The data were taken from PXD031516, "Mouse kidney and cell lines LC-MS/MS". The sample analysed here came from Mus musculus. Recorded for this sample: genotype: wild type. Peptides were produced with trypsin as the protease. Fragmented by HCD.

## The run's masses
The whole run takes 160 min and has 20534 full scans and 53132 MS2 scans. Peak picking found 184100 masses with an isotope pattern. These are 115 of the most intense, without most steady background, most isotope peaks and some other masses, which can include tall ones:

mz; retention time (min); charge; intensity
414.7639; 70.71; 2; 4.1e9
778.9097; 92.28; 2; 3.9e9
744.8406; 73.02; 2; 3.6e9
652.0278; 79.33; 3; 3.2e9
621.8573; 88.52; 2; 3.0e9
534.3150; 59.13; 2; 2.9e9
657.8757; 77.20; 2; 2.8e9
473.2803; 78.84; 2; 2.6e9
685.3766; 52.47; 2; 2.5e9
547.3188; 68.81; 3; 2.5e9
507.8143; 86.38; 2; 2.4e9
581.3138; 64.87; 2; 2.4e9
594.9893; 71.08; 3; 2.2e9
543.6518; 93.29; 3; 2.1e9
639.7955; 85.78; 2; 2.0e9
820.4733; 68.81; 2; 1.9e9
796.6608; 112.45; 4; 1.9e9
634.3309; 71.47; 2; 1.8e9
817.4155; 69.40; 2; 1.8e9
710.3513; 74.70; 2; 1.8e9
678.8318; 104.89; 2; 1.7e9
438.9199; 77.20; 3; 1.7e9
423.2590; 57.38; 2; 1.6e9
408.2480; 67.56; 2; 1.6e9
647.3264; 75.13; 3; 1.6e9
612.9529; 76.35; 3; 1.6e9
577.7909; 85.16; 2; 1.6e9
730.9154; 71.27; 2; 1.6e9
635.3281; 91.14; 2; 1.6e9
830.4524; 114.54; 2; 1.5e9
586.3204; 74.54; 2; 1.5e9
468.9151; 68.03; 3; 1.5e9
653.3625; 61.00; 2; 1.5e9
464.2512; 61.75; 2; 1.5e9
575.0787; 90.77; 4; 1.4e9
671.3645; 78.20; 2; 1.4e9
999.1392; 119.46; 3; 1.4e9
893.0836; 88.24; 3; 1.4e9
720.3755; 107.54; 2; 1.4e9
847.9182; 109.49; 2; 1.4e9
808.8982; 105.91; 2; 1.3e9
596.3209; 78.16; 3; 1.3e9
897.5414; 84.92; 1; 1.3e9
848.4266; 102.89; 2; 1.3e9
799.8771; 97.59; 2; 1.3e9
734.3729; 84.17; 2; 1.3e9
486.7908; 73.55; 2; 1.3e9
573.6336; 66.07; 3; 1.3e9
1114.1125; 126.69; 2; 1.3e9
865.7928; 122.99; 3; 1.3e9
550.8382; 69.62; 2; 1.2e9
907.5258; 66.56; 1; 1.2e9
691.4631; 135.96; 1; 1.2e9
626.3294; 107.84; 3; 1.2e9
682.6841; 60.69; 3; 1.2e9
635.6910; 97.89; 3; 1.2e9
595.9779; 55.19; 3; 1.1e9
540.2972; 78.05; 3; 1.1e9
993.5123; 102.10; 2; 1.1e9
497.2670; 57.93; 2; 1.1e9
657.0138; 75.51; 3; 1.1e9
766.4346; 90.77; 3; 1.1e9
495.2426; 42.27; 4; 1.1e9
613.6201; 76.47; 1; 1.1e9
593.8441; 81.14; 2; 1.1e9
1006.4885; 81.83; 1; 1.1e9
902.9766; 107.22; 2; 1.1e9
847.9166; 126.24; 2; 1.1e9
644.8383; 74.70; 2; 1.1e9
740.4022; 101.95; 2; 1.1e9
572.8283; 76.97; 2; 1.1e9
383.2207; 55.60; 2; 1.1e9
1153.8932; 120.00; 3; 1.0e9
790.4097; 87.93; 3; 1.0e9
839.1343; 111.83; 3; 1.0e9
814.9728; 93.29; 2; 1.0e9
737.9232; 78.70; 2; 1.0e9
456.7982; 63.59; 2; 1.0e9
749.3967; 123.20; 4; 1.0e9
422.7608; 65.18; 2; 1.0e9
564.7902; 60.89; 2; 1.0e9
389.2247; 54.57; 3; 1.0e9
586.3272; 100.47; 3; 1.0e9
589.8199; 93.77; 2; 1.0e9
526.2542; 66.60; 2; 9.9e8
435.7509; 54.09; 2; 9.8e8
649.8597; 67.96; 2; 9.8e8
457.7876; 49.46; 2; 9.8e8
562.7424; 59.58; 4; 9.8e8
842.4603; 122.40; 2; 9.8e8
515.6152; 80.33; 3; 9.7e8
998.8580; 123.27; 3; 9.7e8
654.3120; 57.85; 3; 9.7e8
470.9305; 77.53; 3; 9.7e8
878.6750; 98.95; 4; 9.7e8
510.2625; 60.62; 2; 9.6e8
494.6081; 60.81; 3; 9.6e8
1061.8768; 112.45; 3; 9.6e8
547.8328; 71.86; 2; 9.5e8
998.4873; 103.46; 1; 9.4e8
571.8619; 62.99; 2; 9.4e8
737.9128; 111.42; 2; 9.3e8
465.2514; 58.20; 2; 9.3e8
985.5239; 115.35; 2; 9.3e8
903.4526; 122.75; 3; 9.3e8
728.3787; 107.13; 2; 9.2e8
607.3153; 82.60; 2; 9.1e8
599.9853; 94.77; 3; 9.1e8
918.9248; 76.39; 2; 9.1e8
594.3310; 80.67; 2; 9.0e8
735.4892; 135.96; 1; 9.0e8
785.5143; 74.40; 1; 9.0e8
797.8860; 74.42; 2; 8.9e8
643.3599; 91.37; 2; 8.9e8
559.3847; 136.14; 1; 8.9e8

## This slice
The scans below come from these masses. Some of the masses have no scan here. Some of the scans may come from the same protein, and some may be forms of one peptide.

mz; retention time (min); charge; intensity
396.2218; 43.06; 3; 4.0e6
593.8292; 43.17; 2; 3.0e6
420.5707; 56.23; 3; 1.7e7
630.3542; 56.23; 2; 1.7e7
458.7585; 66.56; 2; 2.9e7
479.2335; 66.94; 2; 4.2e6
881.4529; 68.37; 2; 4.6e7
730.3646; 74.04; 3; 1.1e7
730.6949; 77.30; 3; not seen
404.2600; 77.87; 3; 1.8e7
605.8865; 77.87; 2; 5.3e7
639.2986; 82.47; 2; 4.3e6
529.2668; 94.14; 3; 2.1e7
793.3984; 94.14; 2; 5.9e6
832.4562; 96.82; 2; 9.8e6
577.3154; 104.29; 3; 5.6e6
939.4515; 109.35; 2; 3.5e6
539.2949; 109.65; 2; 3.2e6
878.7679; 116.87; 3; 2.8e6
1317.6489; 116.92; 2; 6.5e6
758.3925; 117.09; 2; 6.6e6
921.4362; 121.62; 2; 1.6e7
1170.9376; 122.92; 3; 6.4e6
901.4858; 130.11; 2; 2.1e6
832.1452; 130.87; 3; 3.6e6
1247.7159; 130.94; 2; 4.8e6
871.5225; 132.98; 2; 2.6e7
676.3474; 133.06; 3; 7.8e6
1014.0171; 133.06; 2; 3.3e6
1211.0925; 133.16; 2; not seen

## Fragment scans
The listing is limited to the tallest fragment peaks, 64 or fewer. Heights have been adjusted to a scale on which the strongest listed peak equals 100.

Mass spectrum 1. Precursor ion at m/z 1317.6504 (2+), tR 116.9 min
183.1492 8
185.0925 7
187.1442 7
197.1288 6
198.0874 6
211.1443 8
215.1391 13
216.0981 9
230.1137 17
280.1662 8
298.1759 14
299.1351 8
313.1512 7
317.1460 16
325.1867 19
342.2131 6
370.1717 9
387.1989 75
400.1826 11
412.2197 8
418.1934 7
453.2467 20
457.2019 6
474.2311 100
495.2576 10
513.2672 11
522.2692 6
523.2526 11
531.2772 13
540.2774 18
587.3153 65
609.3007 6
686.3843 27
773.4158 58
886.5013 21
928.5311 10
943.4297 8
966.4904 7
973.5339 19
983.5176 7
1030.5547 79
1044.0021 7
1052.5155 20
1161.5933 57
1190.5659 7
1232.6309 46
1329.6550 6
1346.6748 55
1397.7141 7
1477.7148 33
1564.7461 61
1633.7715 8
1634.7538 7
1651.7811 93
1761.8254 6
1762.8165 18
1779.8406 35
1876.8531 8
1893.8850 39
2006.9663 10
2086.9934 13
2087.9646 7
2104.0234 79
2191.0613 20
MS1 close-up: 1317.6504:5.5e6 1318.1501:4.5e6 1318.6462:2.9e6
Labelled peaks:
387.20,y3
474.23,y4
587.32,y5
686.38,y6
773.42,y7
886.50,y8
973.53,y9
1030.55,y10
1161.59,y11
1232.63,y12
1346.67,y13
1477.71,y14
1564.75,y15
1651.78,y16
1779.84,y17
1893.89,y18
2006.97,y19
2104.02,y20
1052.52,y20²⁺
2191.06,y21
215.14,b2
531.28,b5
983.52,b9
370.17,y3-NH3
457.20,y4-NH3
1329.66,y13-NH3
1633.77,y16-H2O
1634.75,y16-NH3
1761.83,y17-H2O
1762.82,y17-NH3
1876.85,y18-NH3
2086.99,y20-NH3
1044.00,y20-NH3²⁺
197.13,b2-H2O
298.18,b3-H2O
513.27,b5-H2O
966.49,b9-NH3
187.14,a2
183.15,int PL-CO
185.09,int SP
198.09,int QS-H2O
211.14,int PL
216.10,int QS
230.11,int TQ
299.14,int TQS-H2O
313.15,int QSP
317.15,int TQS
325.19,int PLN
412.22,int SPLN
418.19,int TTQS
453.25,int PLNQ
540.28,int PLNQS
Interpretation: ITTQSPLNQSSMNAMGSLSVLSPDR (99%)
From: Stalled ribosome sensor GCN1 (Gcn1, E9PVA8)

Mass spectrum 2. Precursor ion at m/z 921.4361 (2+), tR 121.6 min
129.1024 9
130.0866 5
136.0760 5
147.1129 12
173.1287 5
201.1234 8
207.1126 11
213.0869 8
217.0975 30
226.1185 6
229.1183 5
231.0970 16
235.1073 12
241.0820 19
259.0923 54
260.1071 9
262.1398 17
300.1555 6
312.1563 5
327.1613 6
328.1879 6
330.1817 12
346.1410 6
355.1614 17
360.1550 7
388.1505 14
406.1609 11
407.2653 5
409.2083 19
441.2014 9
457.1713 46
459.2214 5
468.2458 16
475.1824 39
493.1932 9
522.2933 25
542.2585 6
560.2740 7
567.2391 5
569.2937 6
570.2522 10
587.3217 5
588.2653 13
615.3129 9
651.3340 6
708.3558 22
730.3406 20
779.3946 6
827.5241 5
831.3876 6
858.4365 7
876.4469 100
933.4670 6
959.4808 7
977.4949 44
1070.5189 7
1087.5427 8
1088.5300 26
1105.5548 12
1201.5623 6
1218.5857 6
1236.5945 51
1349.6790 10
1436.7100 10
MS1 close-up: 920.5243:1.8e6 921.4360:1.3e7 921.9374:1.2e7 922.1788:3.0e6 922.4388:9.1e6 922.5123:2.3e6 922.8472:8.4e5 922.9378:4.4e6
Labelled peaks:
147.11,y1
262.14,y2
409.21,y3
522.29,y4
651.33,y5
708.36,y6
779.39,y7
876.45,y8
977.49,y9
1105.55,y10
1236.59,y11
1349.68,y12
1436.71,y13
259.09,b2
406.16,b3
493.19,b4
129.10,y1-H2O
130.09,y1-NH3
858.44,y8-H2O
959.48,y9-H2O
1087.54,y10-H2O
1088.53,y10-NH3
1218.59,y11-H2O
241.08,b2-H2O
388.15,b3-H2O
475.18,b4-H2O
588.27,b5-H2O
231.10,a2
173.13,int SI-CO
201.12,int SI
207.11,int FS-CO
217.10,int FS-H2O
226.12,int PAG
235.11,int FS
260.11,int MQ
300.16,int GEL
355.16,int PAGE
468.25,int PAGEL
615.31,int PAGELF
Interpretation: EEFSIMQTPAGELFDK (99%)
From: Stalled ribosome sensor GCN1 (Gcn1, E9PVA8)

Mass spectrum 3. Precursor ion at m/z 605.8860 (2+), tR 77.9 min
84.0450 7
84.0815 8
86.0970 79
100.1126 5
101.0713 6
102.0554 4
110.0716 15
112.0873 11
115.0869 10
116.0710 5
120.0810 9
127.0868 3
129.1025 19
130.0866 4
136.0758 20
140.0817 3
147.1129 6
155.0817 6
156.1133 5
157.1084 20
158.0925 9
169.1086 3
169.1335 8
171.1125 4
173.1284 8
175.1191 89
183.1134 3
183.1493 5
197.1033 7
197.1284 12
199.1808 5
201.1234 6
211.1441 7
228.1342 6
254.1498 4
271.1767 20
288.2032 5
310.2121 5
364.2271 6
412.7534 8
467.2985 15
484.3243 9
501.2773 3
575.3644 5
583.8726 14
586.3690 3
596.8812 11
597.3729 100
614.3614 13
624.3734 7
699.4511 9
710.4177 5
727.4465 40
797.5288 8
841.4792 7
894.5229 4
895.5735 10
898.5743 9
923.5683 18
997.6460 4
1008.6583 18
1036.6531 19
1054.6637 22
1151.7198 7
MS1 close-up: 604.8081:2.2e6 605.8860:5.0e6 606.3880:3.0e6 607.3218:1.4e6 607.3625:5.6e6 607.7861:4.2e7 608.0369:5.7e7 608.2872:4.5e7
Labelled peaks:
175.12,y1
288.20,y2
484.32,y4
797.53,y7
898.57,y8
997.65,y9
1054.66,y10
501.28,b5
614.36,b6
727.45,b7
364.23,b7²⁺
412.75,b8²⁺
923.57,b9
1036.65,b10
157.11,y1-H2O
158.09,y1-NH3
271.18,y2-NH3
467.30,y4-NH3
197.10,b2-NH3
710.42,b7-NH3
586.37,a6
699.45,a7
895.57,a9
1008.66,a10
596.88,parent-H2O²⁺
597.37,parent-NH3²⁺
169.13,int PV-CO
173.13,int VT-CO
183.11,int VT-H2O
183.15,int LP-CO
197.13,int PV
201.12,int VT
211.14,int LP
310.21,int LPV
86.10,L/I immonium
112.09,R-NH3 immonium
Interpretation: RGVTSILPVLR (99%)
From: Stalled ribosome sensor GCN1 (Gcn1, E9PVA8)

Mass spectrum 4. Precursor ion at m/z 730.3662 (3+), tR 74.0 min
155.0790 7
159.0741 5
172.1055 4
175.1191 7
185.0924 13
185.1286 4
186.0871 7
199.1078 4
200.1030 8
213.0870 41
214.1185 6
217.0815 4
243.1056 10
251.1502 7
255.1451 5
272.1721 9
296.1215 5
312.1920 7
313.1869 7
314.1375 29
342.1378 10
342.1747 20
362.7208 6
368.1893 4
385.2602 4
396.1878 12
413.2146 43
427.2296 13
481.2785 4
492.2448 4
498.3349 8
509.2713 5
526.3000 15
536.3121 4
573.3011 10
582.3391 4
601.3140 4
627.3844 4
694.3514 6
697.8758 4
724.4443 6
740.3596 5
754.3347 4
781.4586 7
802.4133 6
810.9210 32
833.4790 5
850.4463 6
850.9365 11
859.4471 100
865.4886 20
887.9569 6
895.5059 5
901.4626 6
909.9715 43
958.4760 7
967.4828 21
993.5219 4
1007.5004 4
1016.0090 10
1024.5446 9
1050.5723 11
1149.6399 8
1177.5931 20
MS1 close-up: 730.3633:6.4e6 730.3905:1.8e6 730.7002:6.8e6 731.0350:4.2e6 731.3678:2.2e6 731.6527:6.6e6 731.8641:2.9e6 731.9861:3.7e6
Labelled peaks:
175.12,y1
272.17,y2
385.26,y3
498.33,y4
627.38,y5
724.44,y6
362.72,y6²⁺
781.46,y7
895.51,y8
1024.54,y9
697.88,y12²⁺
810.92,y14²⁺
859.45,y15²⁺
909.97,y16²⁺
967.48,y17²⁺
1016.01,y18²⁺
159.07,b2
255.15,y2-NH3
802.41,y14-NH3²⁺
850.45,y15-H2O²⁺
850.94,y15-NH3²⁺
901.46,y16-NH3²⁺
958.48,y17-H2O²⁺
185.09,int SP
199.11,int TP
213.09,int PD
217.08,int DT
314.14,int PDT
694.35,int PPERVD
Interpretation: ASPDTPPERVDENGPELLPR (99%)
From: Stalled ribosome sensor GCN1 (Gcn1, E9PVA8)

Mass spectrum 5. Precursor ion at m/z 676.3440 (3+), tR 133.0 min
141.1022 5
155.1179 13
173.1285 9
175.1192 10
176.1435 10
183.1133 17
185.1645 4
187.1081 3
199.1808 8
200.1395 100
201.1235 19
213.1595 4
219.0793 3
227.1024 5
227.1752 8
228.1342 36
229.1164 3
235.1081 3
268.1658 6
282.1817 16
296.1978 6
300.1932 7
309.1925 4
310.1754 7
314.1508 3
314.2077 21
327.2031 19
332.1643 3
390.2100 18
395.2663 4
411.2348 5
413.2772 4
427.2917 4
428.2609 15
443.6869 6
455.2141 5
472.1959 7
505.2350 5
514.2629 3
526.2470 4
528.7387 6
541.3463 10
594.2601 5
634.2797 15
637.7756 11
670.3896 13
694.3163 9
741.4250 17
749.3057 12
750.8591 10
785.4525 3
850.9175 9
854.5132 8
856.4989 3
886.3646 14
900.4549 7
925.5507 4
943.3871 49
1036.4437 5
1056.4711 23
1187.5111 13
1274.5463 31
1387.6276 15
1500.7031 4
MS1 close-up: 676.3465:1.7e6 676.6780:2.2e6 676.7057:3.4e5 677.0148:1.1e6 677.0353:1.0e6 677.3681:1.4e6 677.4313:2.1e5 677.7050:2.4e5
Labelled peaks:
175.12,y1
390.21,y3
505.24,y4
634.28,y5
749.31,y6
886.36,y7
443.69,y7²⁺
943.39,y8
472.20,y8²⁺
1056.47,y9
528.74,y9²⁺
1187.51,y10
594.26,y10²⁺
1274.55,y11
637.78,y11²⁺
1387.63,y12
694.32,y12²⁺
1500.70,y13
750.86,y13²⁺
850.92,y15²⁺
900.45,y16²⁺
228.13,b2
327.20,b3
309.19,b3-H2O
310.18,b3-NH3
200.14,a2
173.13,int SL-CO
183.11,int SL-H2O
185.16,int LV-CO
187.11,int VS
199.18,int LL-CO
201.12,int SL
213.16,int LV
219.08,int SM
227.18,int LL
282.18,int LVS-H2O
296.20,int SLL-H2O
300.19,int LVS
314.15,int LSM-H2O
314.21,int SLL
332.16,int LSM
413.28,int LVSL
427.29,int SLLL
Interpretation: NLVSLLLSMLGHDEDNTR (99%)
From: Stalled ribosome sensor GCN1 (Gcn1, E9PVA8)
Probable co-eluting peptide: FSMVLPEVEAALAEIPGVR (3+, m/z 676.70): b2 235.11, y4 428.26, y5 541.35, y6 670.39, y7 741.43, y8 854.51, y9 925.55

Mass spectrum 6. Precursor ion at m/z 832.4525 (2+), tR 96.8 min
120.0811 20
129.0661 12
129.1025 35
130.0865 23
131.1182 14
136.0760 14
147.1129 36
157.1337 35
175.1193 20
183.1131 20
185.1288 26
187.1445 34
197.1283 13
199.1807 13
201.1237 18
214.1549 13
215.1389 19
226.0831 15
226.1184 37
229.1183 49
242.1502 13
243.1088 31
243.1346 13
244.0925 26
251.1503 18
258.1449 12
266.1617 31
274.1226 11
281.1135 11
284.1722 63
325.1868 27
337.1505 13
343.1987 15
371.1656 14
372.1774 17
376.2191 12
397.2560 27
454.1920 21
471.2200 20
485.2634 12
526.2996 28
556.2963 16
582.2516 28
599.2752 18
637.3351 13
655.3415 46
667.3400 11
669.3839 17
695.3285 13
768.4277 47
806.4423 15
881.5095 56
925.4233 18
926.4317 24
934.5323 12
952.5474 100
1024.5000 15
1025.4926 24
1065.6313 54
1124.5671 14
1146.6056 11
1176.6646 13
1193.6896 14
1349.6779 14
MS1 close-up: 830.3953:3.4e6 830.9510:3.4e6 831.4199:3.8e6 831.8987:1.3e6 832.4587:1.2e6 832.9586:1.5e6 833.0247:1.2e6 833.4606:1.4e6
Labelled peaks:
147.11,y1
284.17,y2
397.26,y3
526.30,y4
655.34,y5
768.43,y6
881.51,y7
952.55,y8
1065.63,y9
1193.69,y10
229.12,b2
471.22,b5
599.28,b6
129.10,y1-H2O
130.09,y1-NH3
266.16,y2-H2O
637.34,y5-H2O
934.53,y8-H2O
1176.66,y10-NH3
454.19,b5-NH3
582.25,b6-NH3
201.12,a2
129.07,int AG
157.13,int LA-CO
185.13,int LA
214.15,int QL-CO
215.14,int IE-CO
242.15,int QL
243.11,int NQ
243.13,int IE
244.09,int DAG
251.15,int LH
371.17,int AGNQ
372.18,int IEE
485.26,int LIEE
Interpretation: LDAGNQLALIEELHK (99%)
From: Stalled ribosome sensor GCN1 (Gcn1, E9PVA8)

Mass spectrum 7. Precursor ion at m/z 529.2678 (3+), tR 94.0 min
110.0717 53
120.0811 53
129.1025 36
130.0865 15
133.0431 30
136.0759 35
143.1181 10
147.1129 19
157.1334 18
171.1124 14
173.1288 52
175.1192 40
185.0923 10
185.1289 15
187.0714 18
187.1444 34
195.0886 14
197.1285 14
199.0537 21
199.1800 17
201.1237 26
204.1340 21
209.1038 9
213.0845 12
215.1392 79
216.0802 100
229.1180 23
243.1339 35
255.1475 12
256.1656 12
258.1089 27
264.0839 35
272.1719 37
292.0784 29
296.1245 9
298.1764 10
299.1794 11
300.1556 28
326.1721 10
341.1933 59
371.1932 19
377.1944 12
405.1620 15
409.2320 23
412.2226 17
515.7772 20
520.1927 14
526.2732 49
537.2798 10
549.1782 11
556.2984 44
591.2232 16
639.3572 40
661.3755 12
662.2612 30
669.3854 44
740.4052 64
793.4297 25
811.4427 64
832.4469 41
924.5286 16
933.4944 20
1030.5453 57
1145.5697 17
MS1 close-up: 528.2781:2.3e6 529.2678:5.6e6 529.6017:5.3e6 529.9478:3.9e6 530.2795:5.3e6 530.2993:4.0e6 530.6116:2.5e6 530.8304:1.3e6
Labelled peaks:
147.11,y1
204.13,y2
341.19,y3
526.27,y5
639.36,y6
740.41,y7
811.44,y8
924.53,y9
292.08,b2
405.16,b3
520.19,b4
591.22,b5
662.26,b6
129.10,y1-H2O
130.09,y1-NH3
793.43,y8-H2O
133.04,a1
264.08,a2
256.17,int AAL
258.11,int DAA
300.16,int LDA
371.19,int LDAA
110.07,H immonium
Interpretation: C[+57.0215]MLDAALATLNAHGK (99%)
From: Stalled ribosome sensor GCN1 (Gcn1, E9PVA8)

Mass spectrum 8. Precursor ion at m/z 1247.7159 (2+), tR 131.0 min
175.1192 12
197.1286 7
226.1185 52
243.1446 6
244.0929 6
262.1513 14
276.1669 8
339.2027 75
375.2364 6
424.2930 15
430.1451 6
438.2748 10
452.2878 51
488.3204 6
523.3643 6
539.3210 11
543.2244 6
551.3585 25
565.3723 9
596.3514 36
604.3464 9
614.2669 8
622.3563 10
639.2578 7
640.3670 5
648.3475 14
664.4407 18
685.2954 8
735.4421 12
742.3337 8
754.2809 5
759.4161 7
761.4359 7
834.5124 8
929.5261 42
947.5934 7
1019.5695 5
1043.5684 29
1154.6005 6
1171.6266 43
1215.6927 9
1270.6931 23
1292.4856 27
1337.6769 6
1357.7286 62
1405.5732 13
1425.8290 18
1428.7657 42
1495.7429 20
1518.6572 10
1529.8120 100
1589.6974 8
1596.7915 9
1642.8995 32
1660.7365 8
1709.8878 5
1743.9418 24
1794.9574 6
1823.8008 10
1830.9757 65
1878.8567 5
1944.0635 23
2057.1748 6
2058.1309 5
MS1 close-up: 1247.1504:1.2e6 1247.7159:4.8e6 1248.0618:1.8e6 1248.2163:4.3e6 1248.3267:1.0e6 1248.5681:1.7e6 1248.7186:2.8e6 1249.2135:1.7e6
Labelled peaks:
175.12,y1
276.17,y2
375.24,y3
488.32,y4
648.35,y5
761.44,y6
929.53,y8
1043.57,y9
1171.63,y10
1270.69,y11
1357.73,y12
1428.77,y13
1529.81,y14
1642.90,y15
1743.94,y16
1830.98,y17
1944.06,y18
438.27,b4
551.36,b5
664.44,b6
1154.60,y10-NH3
834.51,b8-H2O
947.59,b9-H2O
523.36,a5
226.12,int PQ
339.20,int LPQ
452.29,int LPQL
539.32,int PQLIS
640.37,int PQLIST
Interpretation: VLPQLISTITASVQNPALC[+57.0215]LVTR (90%)
From: Stalled ribosome sensor GCN1 (Gcn1, E9PVA8)

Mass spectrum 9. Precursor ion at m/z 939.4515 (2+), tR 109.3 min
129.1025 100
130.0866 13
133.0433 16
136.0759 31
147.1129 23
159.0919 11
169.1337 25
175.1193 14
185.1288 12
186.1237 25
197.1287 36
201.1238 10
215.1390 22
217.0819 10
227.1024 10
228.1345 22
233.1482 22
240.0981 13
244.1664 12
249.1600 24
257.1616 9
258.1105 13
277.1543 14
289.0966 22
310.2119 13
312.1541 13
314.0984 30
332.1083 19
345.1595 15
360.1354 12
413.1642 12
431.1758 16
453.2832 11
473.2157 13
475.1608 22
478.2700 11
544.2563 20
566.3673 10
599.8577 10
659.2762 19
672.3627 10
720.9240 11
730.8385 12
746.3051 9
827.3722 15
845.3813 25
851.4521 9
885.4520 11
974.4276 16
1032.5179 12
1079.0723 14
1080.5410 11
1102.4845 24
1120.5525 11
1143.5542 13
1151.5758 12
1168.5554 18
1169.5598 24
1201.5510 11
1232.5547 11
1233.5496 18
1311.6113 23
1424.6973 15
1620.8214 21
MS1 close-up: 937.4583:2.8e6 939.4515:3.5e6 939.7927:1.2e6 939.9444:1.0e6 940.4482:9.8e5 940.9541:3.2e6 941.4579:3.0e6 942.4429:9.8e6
Labelled peaks:
233.15,y2
185.13,b2
345.16,b3
473.22,b4
544.26,b5
659.28,b6
746.31,b7
845.38,b8
974.43,b9
1102.48,b10
1201.55,b11
215.14,y2-H2O
827.37,b8-H2O
314.10,int DDT-H2O
332.11,int DDT
360.14,int AC[+57.0215]Q
431.18,int DSVE
475.16,int C[+57.0215]QAD
133.04,C(cam) immonium
Interpretation: LAC[+57.0215]QADSVEQVDDTILT (90%)
From: Stalled ribosome sensor GCN1 (Gcn1, E9PVA8)

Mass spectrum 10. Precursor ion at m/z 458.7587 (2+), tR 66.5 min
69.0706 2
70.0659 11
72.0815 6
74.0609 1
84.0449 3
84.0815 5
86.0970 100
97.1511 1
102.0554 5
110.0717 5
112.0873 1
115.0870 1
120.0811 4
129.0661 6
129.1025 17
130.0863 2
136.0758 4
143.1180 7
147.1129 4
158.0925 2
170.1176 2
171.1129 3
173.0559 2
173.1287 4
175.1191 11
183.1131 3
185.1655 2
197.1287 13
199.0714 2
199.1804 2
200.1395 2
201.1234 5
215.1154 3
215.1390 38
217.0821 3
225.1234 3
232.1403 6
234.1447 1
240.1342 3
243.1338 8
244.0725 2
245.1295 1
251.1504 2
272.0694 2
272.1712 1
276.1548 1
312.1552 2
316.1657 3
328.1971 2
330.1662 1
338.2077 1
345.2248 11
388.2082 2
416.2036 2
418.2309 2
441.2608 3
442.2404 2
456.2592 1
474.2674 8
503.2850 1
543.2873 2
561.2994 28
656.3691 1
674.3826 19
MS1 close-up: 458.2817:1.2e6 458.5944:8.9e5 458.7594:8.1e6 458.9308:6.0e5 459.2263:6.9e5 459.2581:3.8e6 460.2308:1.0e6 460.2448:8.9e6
Labelled peaks:
175.12,y1
232.14,y2
345.22,y3
474.27,y4
561.30,y5
674.38,y6
243.13,b2
158.09,y1-NH3
215.12,y2-NH3
328.20,y3-NH3
456.26,y4-H2O
543.29,y5-H2O
656.37,y6-H2O
225.12,b2-H2O
338.21,b3-H2O
102.06,a1
215.14,a2
143.12,int LG-CO
171.11,int LG
173.13,int LS-CO
183.11,int LS-H2O
199.07,int SE-H2O
201.12,int LS
217.08,int SE
312.16,int LSE-H2O
330.17,int LSE
84.04,E-H2O immonium
86.10,L/I immonium
112.09,R-NH3 immonium
Interpretation: EILSELGR (99%)
From: Stalled ribosome sensor GCN1 (Gcn1, E9PVA8)

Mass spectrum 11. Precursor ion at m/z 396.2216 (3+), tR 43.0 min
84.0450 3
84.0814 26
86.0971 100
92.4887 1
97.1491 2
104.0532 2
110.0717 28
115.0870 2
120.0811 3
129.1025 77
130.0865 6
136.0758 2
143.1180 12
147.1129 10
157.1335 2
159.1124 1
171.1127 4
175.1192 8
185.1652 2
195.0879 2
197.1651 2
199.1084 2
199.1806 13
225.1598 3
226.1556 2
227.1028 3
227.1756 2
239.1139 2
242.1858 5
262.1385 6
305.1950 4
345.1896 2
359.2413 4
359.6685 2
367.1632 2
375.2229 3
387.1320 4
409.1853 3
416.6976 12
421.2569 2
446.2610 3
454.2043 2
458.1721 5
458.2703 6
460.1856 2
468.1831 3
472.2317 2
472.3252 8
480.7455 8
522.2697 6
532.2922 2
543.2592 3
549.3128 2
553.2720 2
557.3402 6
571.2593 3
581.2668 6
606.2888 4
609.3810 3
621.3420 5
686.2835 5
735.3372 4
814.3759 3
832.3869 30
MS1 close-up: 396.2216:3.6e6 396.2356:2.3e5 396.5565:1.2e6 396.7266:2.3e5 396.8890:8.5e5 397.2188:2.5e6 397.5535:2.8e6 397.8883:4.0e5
Labelled peaks:
147.11,y1
262.14,y2
375.22,y3
446.26,y4
606.29,y5
735.34,y6
832.39,y7
416.70,y7²⁺
480.75,y8²⁺
227.18,b2
129.10,y1-H2O
130.09,y1-NH3
814.38,y7-H2O
472.23,y8-NH3²⁺
199.18,a2
199.11,int PE-CO
226.16,int KP
227.10,int PE
242.19,int LK
387.13,int PEC[+57.0215]
458.17,int PEC[+57.0215]A
460.19,int C[+57.0215]ALD
686.28,int PEC[+57.0215]ALD
84.05,E-H2O immonium
84.08,K-NH3 immonium
86.10,L/I immonium
Interpretation: LLKPEC[+57.0215]ALDK (99%)
From: Stalled ribosome sensor GCN1 (Gcn1, E9PVA8)
Probable co-eluting peptide: HGDSALHLALR (3+, m/z 397.22): y1 175.12, b2 195.09, y3 359.24, b5 468.18, y4 472.33, b6 581.27, y5 609.38

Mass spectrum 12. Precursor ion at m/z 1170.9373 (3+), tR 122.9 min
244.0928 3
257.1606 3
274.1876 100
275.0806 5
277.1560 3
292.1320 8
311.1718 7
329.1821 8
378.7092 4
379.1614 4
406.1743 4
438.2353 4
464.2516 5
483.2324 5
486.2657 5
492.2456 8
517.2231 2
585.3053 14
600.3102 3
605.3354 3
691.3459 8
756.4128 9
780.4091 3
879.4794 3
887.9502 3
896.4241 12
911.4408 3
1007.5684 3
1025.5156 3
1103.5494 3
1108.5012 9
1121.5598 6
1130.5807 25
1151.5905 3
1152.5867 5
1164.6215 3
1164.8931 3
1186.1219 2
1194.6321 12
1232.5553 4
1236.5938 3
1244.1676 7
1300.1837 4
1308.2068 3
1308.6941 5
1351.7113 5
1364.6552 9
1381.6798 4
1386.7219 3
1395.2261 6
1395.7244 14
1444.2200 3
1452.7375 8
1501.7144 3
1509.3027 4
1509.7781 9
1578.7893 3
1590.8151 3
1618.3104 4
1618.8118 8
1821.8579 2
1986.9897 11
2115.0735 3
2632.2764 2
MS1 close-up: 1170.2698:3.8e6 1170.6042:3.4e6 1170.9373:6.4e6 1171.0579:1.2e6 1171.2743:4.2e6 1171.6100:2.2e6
Labelled peaks:
274.19,y2
486.27,y4
600.31,y5
756.41,y6
378.71,y6²⁺
585.31,y10²⁺
1381.68,y12
691.35,y12²⁺
887.95,y15²⁺
1025.52,y17²⁺
1130.58,y19²⁺
1194.63,y20²⁺
1244.17,y21²⁺
1308.21,y22²⁺
1351.71,y23²⁺
1395.23,y24²⁺
1452.74,y25²⁺
1590.82,y27²⁺
329.18,b3
492.25,b4
605.34,b5
1121.56,b10
1618.31,b28²⁺
257.16,y2-NH3
1151.59,y10-H2O
1152.59,y10-NH3
1364.66,y12-NH3
1186.12,y20-NH3²⁺
1386.72,y24-NH3²⁺
1444.22,y25-NH3²⁺
311.17,b3-H2O
1103.55,b10-H2O
464.25,a4
277.16,int YL
292.13,int QY
379.16,int SQY
483.23,int DRNP
780.41,int PLFQFF
1395.72,y24²⁺ isotope
1618.81,b28²⁺ isotope
Interpretation: LSQYLDSSQVKPLFQFFVPDALNDRNPDVR as its M+2 isotope (99%)
From: Stalled ribosome sensor GCN1 (Gcn1, E9PVA8)

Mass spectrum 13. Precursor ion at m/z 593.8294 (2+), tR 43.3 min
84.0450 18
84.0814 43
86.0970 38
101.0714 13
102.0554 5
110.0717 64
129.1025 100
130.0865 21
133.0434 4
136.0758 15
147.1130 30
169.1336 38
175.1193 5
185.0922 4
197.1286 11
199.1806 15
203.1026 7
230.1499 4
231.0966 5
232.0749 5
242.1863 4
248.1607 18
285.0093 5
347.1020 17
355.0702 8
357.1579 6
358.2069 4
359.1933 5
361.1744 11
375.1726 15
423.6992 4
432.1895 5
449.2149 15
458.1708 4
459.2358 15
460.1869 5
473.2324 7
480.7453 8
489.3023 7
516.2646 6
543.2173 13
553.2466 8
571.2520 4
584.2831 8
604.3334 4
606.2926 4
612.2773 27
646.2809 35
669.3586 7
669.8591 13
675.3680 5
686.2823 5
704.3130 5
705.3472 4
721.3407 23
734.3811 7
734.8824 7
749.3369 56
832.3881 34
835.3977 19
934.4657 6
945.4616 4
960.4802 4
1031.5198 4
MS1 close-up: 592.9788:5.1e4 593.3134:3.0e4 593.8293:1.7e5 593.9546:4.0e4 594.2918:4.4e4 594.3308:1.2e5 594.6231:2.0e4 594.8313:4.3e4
The same neutral mass as scan 11, in a different charge state and at about the same time. Recurring here: scan 11's y1, y5, y7 and y8²⁺.
Labelled peaks:
147.11,y1
606.29,y5
832.39,y7
960.48,y8
480.75,y8²⁺
129.10,y1-H2O
130.09,y1-NH3
199.18,a2
84.05,E-H2O immonium
84.08,K-NH3 immonium
86.10,L/I immonium
102.06,E immonium
133.04,C(cam) immonium
Interpretation: LLKPEC[+57.0215]ALDK (90%)
From: Stalled ribosome sensor GCN1 (Gcn1, E9PVA8)

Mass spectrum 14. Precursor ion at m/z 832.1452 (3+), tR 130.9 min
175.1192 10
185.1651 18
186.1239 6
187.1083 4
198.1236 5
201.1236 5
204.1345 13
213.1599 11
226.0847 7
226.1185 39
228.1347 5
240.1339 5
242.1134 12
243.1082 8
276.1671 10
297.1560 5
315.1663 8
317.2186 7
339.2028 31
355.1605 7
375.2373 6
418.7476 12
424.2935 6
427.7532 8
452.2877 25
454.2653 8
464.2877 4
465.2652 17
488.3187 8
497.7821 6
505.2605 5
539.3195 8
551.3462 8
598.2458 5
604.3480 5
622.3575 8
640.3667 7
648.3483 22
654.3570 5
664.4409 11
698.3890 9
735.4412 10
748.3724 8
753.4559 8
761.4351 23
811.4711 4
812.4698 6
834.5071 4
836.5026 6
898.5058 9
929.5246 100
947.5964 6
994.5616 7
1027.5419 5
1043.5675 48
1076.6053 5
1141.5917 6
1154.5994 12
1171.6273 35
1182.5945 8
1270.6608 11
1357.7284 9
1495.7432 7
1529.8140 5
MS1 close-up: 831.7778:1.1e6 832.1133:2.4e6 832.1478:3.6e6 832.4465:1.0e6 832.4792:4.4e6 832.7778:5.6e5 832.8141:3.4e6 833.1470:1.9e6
The same neutral mass as scan 8, in a different charge state and at about the same time. The peaks in common include scan 8's y4, y5, y6, y8, y9, y10, y12 and y14.
Labelled peaks:
175.12,y1
276.17,y2
375.24,y3
488.32,y4
648.35,y5
761.44,y6
929.52,y8
465.27,y8²⁺
1043.57,y9
1171.63,y10
1357.73,y12
1529.81,y14
213.16,b2
664.44,b6
1154.60,y10-NH3
834.51,b8-H2O
947.60,b9-H2O
185.17,a2
187.11,int SV
198.12,int PQ-CO
201.12,int IS
226.12,int PQ
228.13,int VQ
243.11,int QN
297.16,int SVQ-H2O
315.17,int SVQ
339.20,int LPQ
452.29,int LPQL
539.32,int PQLIS
640.37,int PQLIST
Interpretation: VLPQLISTITASVQNPALC[+57.0215]LVTR (99%)
From: Stalled ribosome sensor GCN1 (Gcn1, E9PVA8)

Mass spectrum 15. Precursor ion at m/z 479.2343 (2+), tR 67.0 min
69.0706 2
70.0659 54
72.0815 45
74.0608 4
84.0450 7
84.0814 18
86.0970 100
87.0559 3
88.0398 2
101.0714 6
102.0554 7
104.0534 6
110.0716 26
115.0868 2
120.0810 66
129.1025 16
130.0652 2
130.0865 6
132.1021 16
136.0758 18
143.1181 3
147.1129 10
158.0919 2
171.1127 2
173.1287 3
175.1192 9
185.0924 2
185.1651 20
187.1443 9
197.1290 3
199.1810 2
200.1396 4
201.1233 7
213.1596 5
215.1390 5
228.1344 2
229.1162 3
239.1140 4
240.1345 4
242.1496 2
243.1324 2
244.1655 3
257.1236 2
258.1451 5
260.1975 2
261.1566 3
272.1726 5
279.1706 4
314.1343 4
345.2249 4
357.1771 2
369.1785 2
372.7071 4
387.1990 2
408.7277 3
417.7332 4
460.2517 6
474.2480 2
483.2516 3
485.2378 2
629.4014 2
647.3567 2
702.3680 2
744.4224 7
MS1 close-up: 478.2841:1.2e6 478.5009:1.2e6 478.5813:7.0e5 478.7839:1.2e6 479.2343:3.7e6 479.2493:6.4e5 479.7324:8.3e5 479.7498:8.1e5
Labelled peaks:
147.11,y1
239.11,b2
129.10,y1-H2O
130.09,y1-NH3
258.15,y2-H2O
74.06,a1
357.18,int QDI
84.05,E-H2O immonium
84.08,K-NH3 immonium
86.10,L/I immonium
88.04,D immonium
101.07,Q immonium
102.06,E immonium
110.07,H immonium
Interpretation: THSQDIEK (30%)
From: Tyrosine-protein kinase Fes/Fps (Fes, P16879), if the peptide is right

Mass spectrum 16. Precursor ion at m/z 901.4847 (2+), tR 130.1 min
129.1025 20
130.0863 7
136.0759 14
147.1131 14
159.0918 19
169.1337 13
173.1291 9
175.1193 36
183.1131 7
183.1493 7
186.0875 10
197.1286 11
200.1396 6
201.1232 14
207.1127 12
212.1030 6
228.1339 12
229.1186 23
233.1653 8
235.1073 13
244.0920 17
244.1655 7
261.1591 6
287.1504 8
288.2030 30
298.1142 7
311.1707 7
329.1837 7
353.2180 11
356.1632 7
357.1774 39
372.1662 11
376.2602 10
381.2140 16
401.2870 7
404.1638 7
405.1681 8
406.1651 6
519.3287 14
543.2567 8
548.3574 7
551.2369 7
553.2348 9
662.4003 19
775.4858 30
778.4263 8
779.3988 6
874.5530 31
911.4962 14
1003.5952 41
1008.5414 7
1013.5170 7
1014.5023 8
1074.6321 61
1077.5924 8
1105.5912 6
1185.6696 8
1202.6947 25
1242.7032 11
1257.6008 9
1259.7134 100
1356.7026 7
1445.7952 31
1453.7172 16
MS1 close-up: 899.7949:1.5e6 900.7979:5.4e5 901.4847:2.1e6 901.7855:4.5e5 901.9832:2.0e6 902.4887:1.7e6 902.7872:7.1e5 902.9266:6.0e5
Labelled peaks:
175.12,y1
288.20,y2
401.29,y3
548.36,y4
662.40,y5
775.49,y6
874.55,y7
1003.60,y8
1074.63,y9
1202.69,y10
1259.71,y11
1445.80,y12
229.12,b2
357.18,b3
543.26,b4
1185.67,y10-NH3
778.43,y13-H2O²⁺
201.12,a2
329.18,a3
186.09,int GQ
200.14,int LN-CO
228.13,int LN
233.17,int FL-CO
244.09,int DQ
261.16,int FL
372.17,int QWG
159.09,W immonium
Interpretation: LDQWGQAEVLNFLLR (99%)
From: AP-4 complex subunit beta-1 (Ap4b1, Q9WV76)

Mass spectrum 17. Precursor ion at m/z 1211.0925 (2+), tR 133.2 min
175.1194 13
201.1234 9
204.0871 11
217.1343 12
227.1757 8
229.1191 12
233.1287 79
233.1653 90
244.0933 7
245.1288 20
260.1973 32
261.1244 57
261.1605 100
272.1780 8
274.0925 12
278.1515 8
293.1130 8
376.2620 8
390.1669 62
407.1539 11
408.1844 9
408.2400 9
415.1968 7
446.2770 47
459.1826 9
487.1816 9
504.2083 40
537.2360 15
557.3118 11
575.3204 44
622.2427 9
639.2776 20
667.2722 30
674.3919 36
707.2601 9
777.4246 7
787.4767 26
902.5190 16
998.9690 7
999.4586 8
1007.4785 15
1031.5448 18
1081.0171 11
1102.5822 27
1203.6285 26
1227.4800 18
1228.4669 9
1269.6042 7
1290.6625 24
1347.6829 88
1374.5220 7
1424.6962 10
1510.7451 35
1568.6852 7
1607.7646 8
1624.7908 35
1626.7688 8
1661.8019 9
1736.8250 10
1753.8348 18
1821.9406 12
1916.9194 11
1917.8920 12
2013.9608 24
Labelled peaks:
260.20,y2
446.28,y3
575.32,y4
674.39,y5
787.48,y6
1031.54,y8
1102.58,y9
1203.63,y10
1290.66,y11
1347.68,y12
1510.75,y13
1624.79,y14
1753.83,y15
2013.96,y17
1007.48,y17²⁺
1081.02,y18²⁺
261.16,b2
557.31,y4-H2O
1607.76,y14-NH3
998.97,y17-NH3²⁺
233.17,a2
201.12,int DI-CO
217.13,int FP-CO
229.12,int DI
233.13,int PY-CO
244.09,int EN
245.13,int FP
261.12,int PY
293.11,int YE
390.17,int PYE
415.20,int VEW
504.21,int PYEN
537.24,int FPYE
667.27,int PYENY
Interpretation: FLFPYENYGSTAEDIVEWLK (99%)
From: Protein disulfide-isomerase A5 (Pdia5, Q921X9)

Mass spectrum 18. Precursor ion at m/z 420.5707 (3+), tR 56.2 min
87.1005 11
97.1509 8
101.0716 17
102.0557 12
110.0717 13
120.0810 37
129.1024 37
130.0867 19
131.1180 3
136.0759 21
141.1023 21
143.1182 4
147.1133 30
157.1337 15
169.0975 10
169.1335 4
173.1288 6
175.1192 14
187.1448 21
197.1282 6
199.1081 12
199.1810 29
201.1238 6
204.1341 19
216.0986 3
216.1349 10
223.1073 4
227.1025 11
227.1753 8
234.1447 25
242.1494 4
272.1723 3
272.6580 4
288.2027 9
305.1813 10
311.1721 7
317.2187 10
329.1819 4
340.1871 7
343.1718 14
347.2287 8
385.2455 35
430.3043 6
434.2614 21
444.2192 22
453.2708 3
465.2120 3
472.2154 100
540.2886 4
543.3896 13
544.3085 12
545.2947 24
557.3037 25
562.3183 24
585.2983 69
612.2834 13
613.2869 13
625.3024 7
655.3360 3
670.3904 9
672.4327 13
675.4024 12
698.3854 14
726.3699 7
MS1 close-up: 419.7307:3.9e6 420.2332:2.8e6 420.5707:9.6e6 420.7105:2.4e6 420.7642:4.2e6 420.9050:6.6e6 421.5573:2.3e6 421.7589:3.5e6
Labelled peaks:
147.11,y1
234.14,y2
347.23,y3
434.26,y4
562.32,y5
675.40,y6
343.17,b3
472.22,b4
585.30,b5
698.39,b6
557.30,b10²⁺
129.10,y1-H2O
130.09,y1-NH3
216.13,y2-H2O
544.31,y5-H2O
545.29,y5-NH3
272.66,y5-H2O²⁺
444.22,a4
670.39,a6
173.13,int SL-CO
199.18,int LL-CO
201.12,int SL
216.10,int QS
227.18,int LL
242.15,int LQ
311.17,int LQS-H2O
329.18,int LQS
101.07,Q immonium
102.06,E immonium
Interpretation: RGEELLQSLSK (99%)
From: Stalled ribosome sensor GCN1 (Gcn1, E9PVA8)

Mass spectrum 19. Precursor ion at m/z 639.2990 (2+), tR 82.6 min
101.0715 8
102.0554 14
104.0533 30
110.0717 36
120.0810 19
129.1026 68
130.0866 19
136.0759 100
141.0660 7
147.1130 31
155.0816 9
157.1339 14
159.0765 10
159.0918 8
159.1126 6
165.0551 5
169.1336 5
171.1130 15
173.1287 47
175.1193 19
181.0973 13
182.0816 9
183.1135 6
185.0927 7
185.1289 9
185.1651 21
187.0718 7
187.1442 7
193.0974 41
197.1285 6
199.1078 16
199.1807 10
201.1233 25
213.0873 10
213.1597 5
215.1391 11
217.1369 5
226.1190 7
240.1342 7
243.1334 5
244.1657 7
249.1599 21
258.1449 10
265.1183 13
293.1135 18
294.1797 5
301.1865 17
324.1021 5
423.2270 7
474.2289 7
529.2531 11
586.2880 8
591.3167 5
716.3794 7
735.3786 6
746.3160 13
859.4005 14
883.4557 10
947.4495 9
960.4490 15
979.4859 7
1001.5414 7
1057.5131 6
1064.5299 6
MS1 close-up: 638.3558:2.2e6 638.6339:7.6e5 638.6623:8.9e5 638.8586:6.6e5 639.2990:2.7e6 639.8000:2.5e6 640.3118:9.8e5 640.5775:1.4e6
Labelled peaks:
147.11,y1
423.23,y3
586.29,y4
746.32,y5
859.40,y6
960.45,y7
1057.51,y8
529.25,y8²⁺
129.10,y1-H2O
130.09,y1-NH3
258.14,y2-H2O
193.10,a2
102.06,E immonium
120.08,F immonium
136.08,Y immonium
Interpretation: GYPTIC[+57.0215]YFEK (99%)
From: Protein disulfide-isomerase A5 (Pdia5, Q921X9)

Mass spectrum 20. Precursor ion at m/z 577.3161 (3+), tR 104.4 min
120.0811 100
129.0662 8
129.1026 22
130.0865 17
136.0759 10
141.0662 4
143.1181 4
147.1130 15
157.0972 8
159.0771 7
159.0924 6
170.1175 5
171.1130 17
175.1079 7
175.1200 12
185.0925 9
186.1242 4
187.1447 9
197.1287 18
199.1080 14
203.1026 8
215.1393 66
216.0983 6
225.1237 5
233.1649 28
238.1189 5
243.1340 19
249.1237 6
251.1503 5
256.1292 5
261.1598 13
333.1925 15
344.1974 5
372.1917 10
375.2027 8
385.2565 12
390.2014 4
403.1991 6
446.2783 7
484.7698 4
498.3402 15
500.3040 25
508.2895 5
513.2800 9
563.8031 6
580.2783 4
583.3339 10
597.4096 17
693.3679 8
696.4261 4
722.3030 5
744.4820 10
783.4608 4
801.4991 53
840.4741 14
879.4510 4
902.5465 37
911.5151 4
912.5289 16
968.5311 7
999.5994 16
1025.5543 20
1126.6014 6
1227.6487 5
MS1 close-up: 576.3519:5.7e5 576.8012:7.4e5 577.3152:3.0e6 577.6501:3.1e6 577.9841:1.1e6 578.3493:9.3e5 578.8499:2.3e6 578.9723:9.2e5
Labelled peaks:
147.11,y1
333.19,y2
446.28,y3
583.33,y4
696.43,y5
840.47,y7
911.52,y8
968.53,y9
484.77,y9²⁺
1025.55,y10
513.28,y10²⁺
1126.60,y11
563.80,y11²⁺
1227.65,y12
243.13,b2
390.20,b3
129.10,y1-H2O
130.09,y1-NH3
225.12,b2-H2O
372.19,b3-H2O
215.14,a2
129.07,int GA
141.07,int TG-H2O
159.08,int TG
175.11,int TT-CO
185.09,int TT-H2O
203.10,int TT
216.10,int TGG
233.16,int IF-CO
251.15,int LH
261.16,int IF
120.08,F immonium
159.09,W immonium
Interpretation: EIFLTTGGAGSLHLWK (99%)
From: Dynein axonemal assembly factor 10 (Dnaaf10, Q8BGF3)

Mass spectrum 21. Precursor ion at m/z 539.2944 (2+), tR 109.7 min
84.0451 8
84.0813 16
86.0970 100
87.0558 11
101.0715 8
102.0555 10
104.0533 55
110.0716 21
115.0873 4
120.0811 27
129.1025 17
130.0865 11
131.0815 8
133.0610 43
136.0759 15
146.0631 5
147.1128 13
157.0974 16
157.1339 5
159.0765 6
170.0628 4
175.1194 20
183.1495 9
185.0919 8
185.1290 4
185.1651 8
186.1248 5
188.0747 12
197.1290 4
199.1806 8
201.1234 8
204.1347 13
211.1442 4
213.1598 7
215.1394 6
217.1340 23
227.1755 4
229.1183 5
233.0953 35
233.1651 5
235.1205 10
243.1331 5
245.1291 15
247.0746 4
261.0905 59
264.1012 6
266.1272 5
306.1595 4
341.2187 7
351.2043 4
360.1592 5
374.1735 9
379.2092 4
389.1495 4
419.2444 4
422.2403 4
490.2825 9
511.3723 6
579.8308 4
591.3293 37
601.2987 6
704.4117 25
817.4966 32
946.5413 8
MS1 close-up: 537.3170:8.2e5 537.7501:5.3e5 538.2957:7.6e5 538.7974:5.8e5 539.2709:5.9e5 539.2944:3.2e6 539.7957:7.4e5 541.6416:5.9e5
Labelled peaks:
175.12,y1
306.16,y2
419.24,y3
490.28,y4
591.33,y5
704.41,y6
817.50,y7
946.54,y8
261.09,b2
374.17,b3
233.10,a2
157.13,int AL-CO
185.13,int AL
197.13,int LT-H2O
199.18,int LL-CO
215.14,int LT
227.18,int LL
243.13,int EL
84.05,E-H2O immonium
86.10,L/I immonium
102.06,E immonium
104.05,M immonium
Interpretation: MELLTALMR (99%)
From: AP-4 complex subunit beta-1 (Ap4b1, Q9WV76)

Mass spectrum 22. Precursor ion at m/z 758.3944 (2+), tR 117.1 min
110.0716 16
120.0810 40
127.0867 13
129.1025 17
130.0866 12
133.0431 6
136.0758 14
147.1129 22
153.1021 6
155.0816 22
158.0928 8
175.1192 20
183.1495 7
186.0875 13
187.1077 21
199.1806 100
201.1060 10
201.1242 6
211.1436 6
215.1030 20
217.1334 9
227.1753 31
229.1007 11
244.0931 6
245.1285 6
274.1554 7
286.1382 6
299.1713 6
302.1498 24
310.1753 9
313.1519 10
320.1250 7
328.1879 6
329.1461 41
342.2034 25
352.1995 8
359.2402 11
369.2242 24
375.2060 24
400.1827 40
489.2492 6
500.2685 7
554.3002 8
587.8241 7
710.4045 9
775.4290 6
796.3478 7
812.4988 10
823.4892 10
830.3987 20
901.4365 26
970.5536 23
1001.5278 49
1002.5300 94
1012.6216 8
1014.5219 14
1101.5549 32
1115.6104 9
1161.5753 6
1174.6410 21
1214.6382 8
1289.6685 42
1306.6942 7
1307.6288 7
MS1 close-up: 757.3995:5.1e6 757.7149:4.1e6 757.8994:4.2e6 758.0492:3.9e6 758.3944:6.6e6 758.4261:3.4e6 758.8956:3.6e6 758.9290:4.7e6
Labelled peaks:
175.12,y1
369.22,y3
500.27,y4
830.40,y7
901.44,y8
1014.52,y9
1101.55,y10
1214.64,y11
155.08,b2
302.15,b3
158.09,y1-NH3
352.20,y3-NH3
127.09,a2
274.16,a3
120.08,F immonium
133.04,C(cam) immonium
Interpretation: GPFLSLAAC[+57.0215]VMPPR (99%)
From: Stalled ribosome sensor GCN1 (Gcn1, E9PVA8)
Probable co-eluting peptide: LLDVLSGHEGPVSGLC[+57.0215]FNPMK (3+, m/z 757.38): y1 147.11, b2 227.18, b3 342.20, y3 375.21, y4 489.25, y6 796.35

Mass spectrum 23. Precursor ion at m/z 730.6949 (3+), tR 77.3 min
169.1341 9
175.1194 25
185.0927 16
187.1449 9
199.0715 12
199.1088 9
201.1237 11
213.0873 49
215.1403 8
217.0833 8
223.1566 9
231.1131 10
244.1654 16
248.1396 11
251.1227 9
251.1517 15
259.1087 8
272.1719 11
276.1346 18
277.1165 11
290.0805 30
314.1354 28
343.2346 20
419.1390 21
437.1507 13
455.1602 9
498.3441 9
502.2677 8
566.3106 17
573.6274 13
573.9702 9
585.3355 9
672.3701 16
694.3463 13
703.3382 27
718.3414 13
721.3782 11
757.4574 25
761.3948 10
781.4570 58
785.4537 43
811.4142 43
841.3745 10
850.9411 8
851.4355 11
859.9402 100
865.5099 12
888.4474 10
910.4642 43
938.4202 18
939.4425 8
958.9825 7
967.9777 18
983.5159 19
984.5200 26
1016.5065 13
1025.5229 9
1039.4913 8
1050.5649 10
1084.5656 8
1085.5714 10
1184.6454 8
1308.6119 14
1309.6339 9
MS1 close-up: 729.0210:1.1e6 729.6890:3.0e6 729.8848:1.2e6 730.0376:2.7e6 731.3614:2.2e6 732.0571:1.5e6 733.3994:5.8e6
Against scan 4, this peptide measures about 0.99 Da heavier. Recurring here: that scan's y1, y2, y4 and y7. Shifted by that mass, divided by the ion's charge: that scan's y9 to 1025.52, y14²⁺ to 811.41, y15²⁺ to 859.94, y16²⁺ to 910.46, y17²⁺ to 967.98.
Labelled peaks:
175.12,y1
272.17,y2
498.34,y4
781.46,y7
1025.52,y9
811.41,y14²⁺
859.94,y15²⁺
910.46,y16²⁺
967.98,y17²⁺
1016.51,y18²⁺
850.94,y15-H2O²⁺
314.14,int PDT
851.44,y15-H2O²⁺ isotope
Interpretation: ASPDTPPERVDEN[+0.9840]GPELLPR (98%)
From: Stalled ribosome sensor GCN1 (Gcn1, E9PVA8)

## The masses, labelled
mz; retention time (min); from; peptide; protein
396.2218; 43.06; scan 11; LLKPEC[+57.0215]ALDK; Gcn1
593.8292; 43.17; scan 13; LLKPEC[+57.0215]ALDK; Gcn1
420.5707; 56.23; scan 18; RGEELLQSLSK; Gcn1
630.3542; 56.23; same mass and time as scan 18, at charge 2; RGEELLQSLSK; Gcn1
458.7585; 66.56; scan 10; EILSELGR; Gcn1
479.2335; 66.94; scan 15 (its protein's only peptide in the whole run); THSQDIEK (only a guess); Fes, if the peptide is right (rests on one peptide)
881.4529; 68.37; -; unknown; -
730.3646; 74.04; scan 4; ASPDTPPERVDENGPELLPR; Gcn1
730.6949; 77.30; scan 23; ASPDTPPERVDEN[+0.9840]GPELLPR; Gcn1
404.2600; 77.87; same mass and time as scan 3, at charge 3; RGVTSILPVLR; Gcn1
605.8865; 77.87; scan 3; RGVTSILPVLR; Gcn1
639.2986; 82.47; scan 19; GYPTIC[+57.0215]YFEK; Pdia5
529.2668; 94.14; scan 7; C[+57.0215]MLDAALATLNAHGK; Gcn1
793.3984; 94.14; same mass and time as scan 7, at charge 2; C[+57.0215]MLDAALATLNAHGK; Gcn1
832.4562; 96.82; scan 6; LDAGNQLALIEELHK; Gcn1
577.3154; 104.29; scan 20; EIFLTTGGAGSLHLWK; Dnaaf10
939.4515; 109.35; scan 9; LAC[+57.0215]QADSVEQVDDTILT; Gcn1
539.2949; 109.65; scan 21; MELLTALMR; Ap4b1
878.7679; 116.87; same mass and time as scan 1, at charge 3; ITTQSPLNQSSMNAMGSLSVLSPDR; Gcn1
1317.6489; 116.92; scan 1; ITTQSPLNQSSMNAMGSLSVLSPDR; Gcn1
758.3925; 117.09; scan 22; GPFLSLAAC[+57.0215]VMPPR; Gcn1
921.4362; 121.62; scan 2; EEFSIMQTPAGELFDK; Gcn1
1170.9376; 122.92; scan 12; LSQYLDSSQVKPLFQFFVPDALNDRNPDVR as its M+2 isotope; Gcn1
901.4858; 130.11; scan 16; LDQWGQAEVLNFLLR; Ap4b1
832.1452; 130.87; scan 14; VLPQLISTITASVQNPALC[+57.0215]LVTR; Gcn1
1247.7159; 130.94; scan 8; VLPQLISTITASVQNPALC[+57.0215]LVTR; Gcn1
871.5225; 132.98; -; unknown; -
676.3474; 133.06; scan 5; NLVSLLLSMLGHDEDNTR; Gcn1
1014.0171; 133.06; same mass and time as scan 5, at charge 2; NLVSLLLSMLGHDEDNTR; Gcn1
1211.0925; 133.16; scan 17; FLFPYENYGSTAEDIVEWLK; Pdia5

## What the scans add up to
- Scans 1, 2, 3, 4, 5, 6, 7, 8, 9, 10, 11, 12, 13, 14, 18, 22 and 23: 14 peptides of Stalled ribosome sensor GCN1 (Gcn1, E9PVA8). These scans cover residues 28-35, 713-776, 899-912, 927-936, 1018-1037, 1244-1273, 1275-1289, 2223-2237, 2259-2269, 2426-2443, 2624-2634 and 2655-2671 of its 2671 residues.
- Scans 16 and 21: 2 peptides of AP-4 complex subunit beta-1 (Ap4b1, Q9WV76). These scans cover residues 210-224 and 474-482 of its 738 residues.
- Scans 17 and 19: 2 peptides of Protein disulfide-isomerase A5 (Pdia5, Q921X9). These scans cover residues 224-233 and 236-255 of its 517 residues.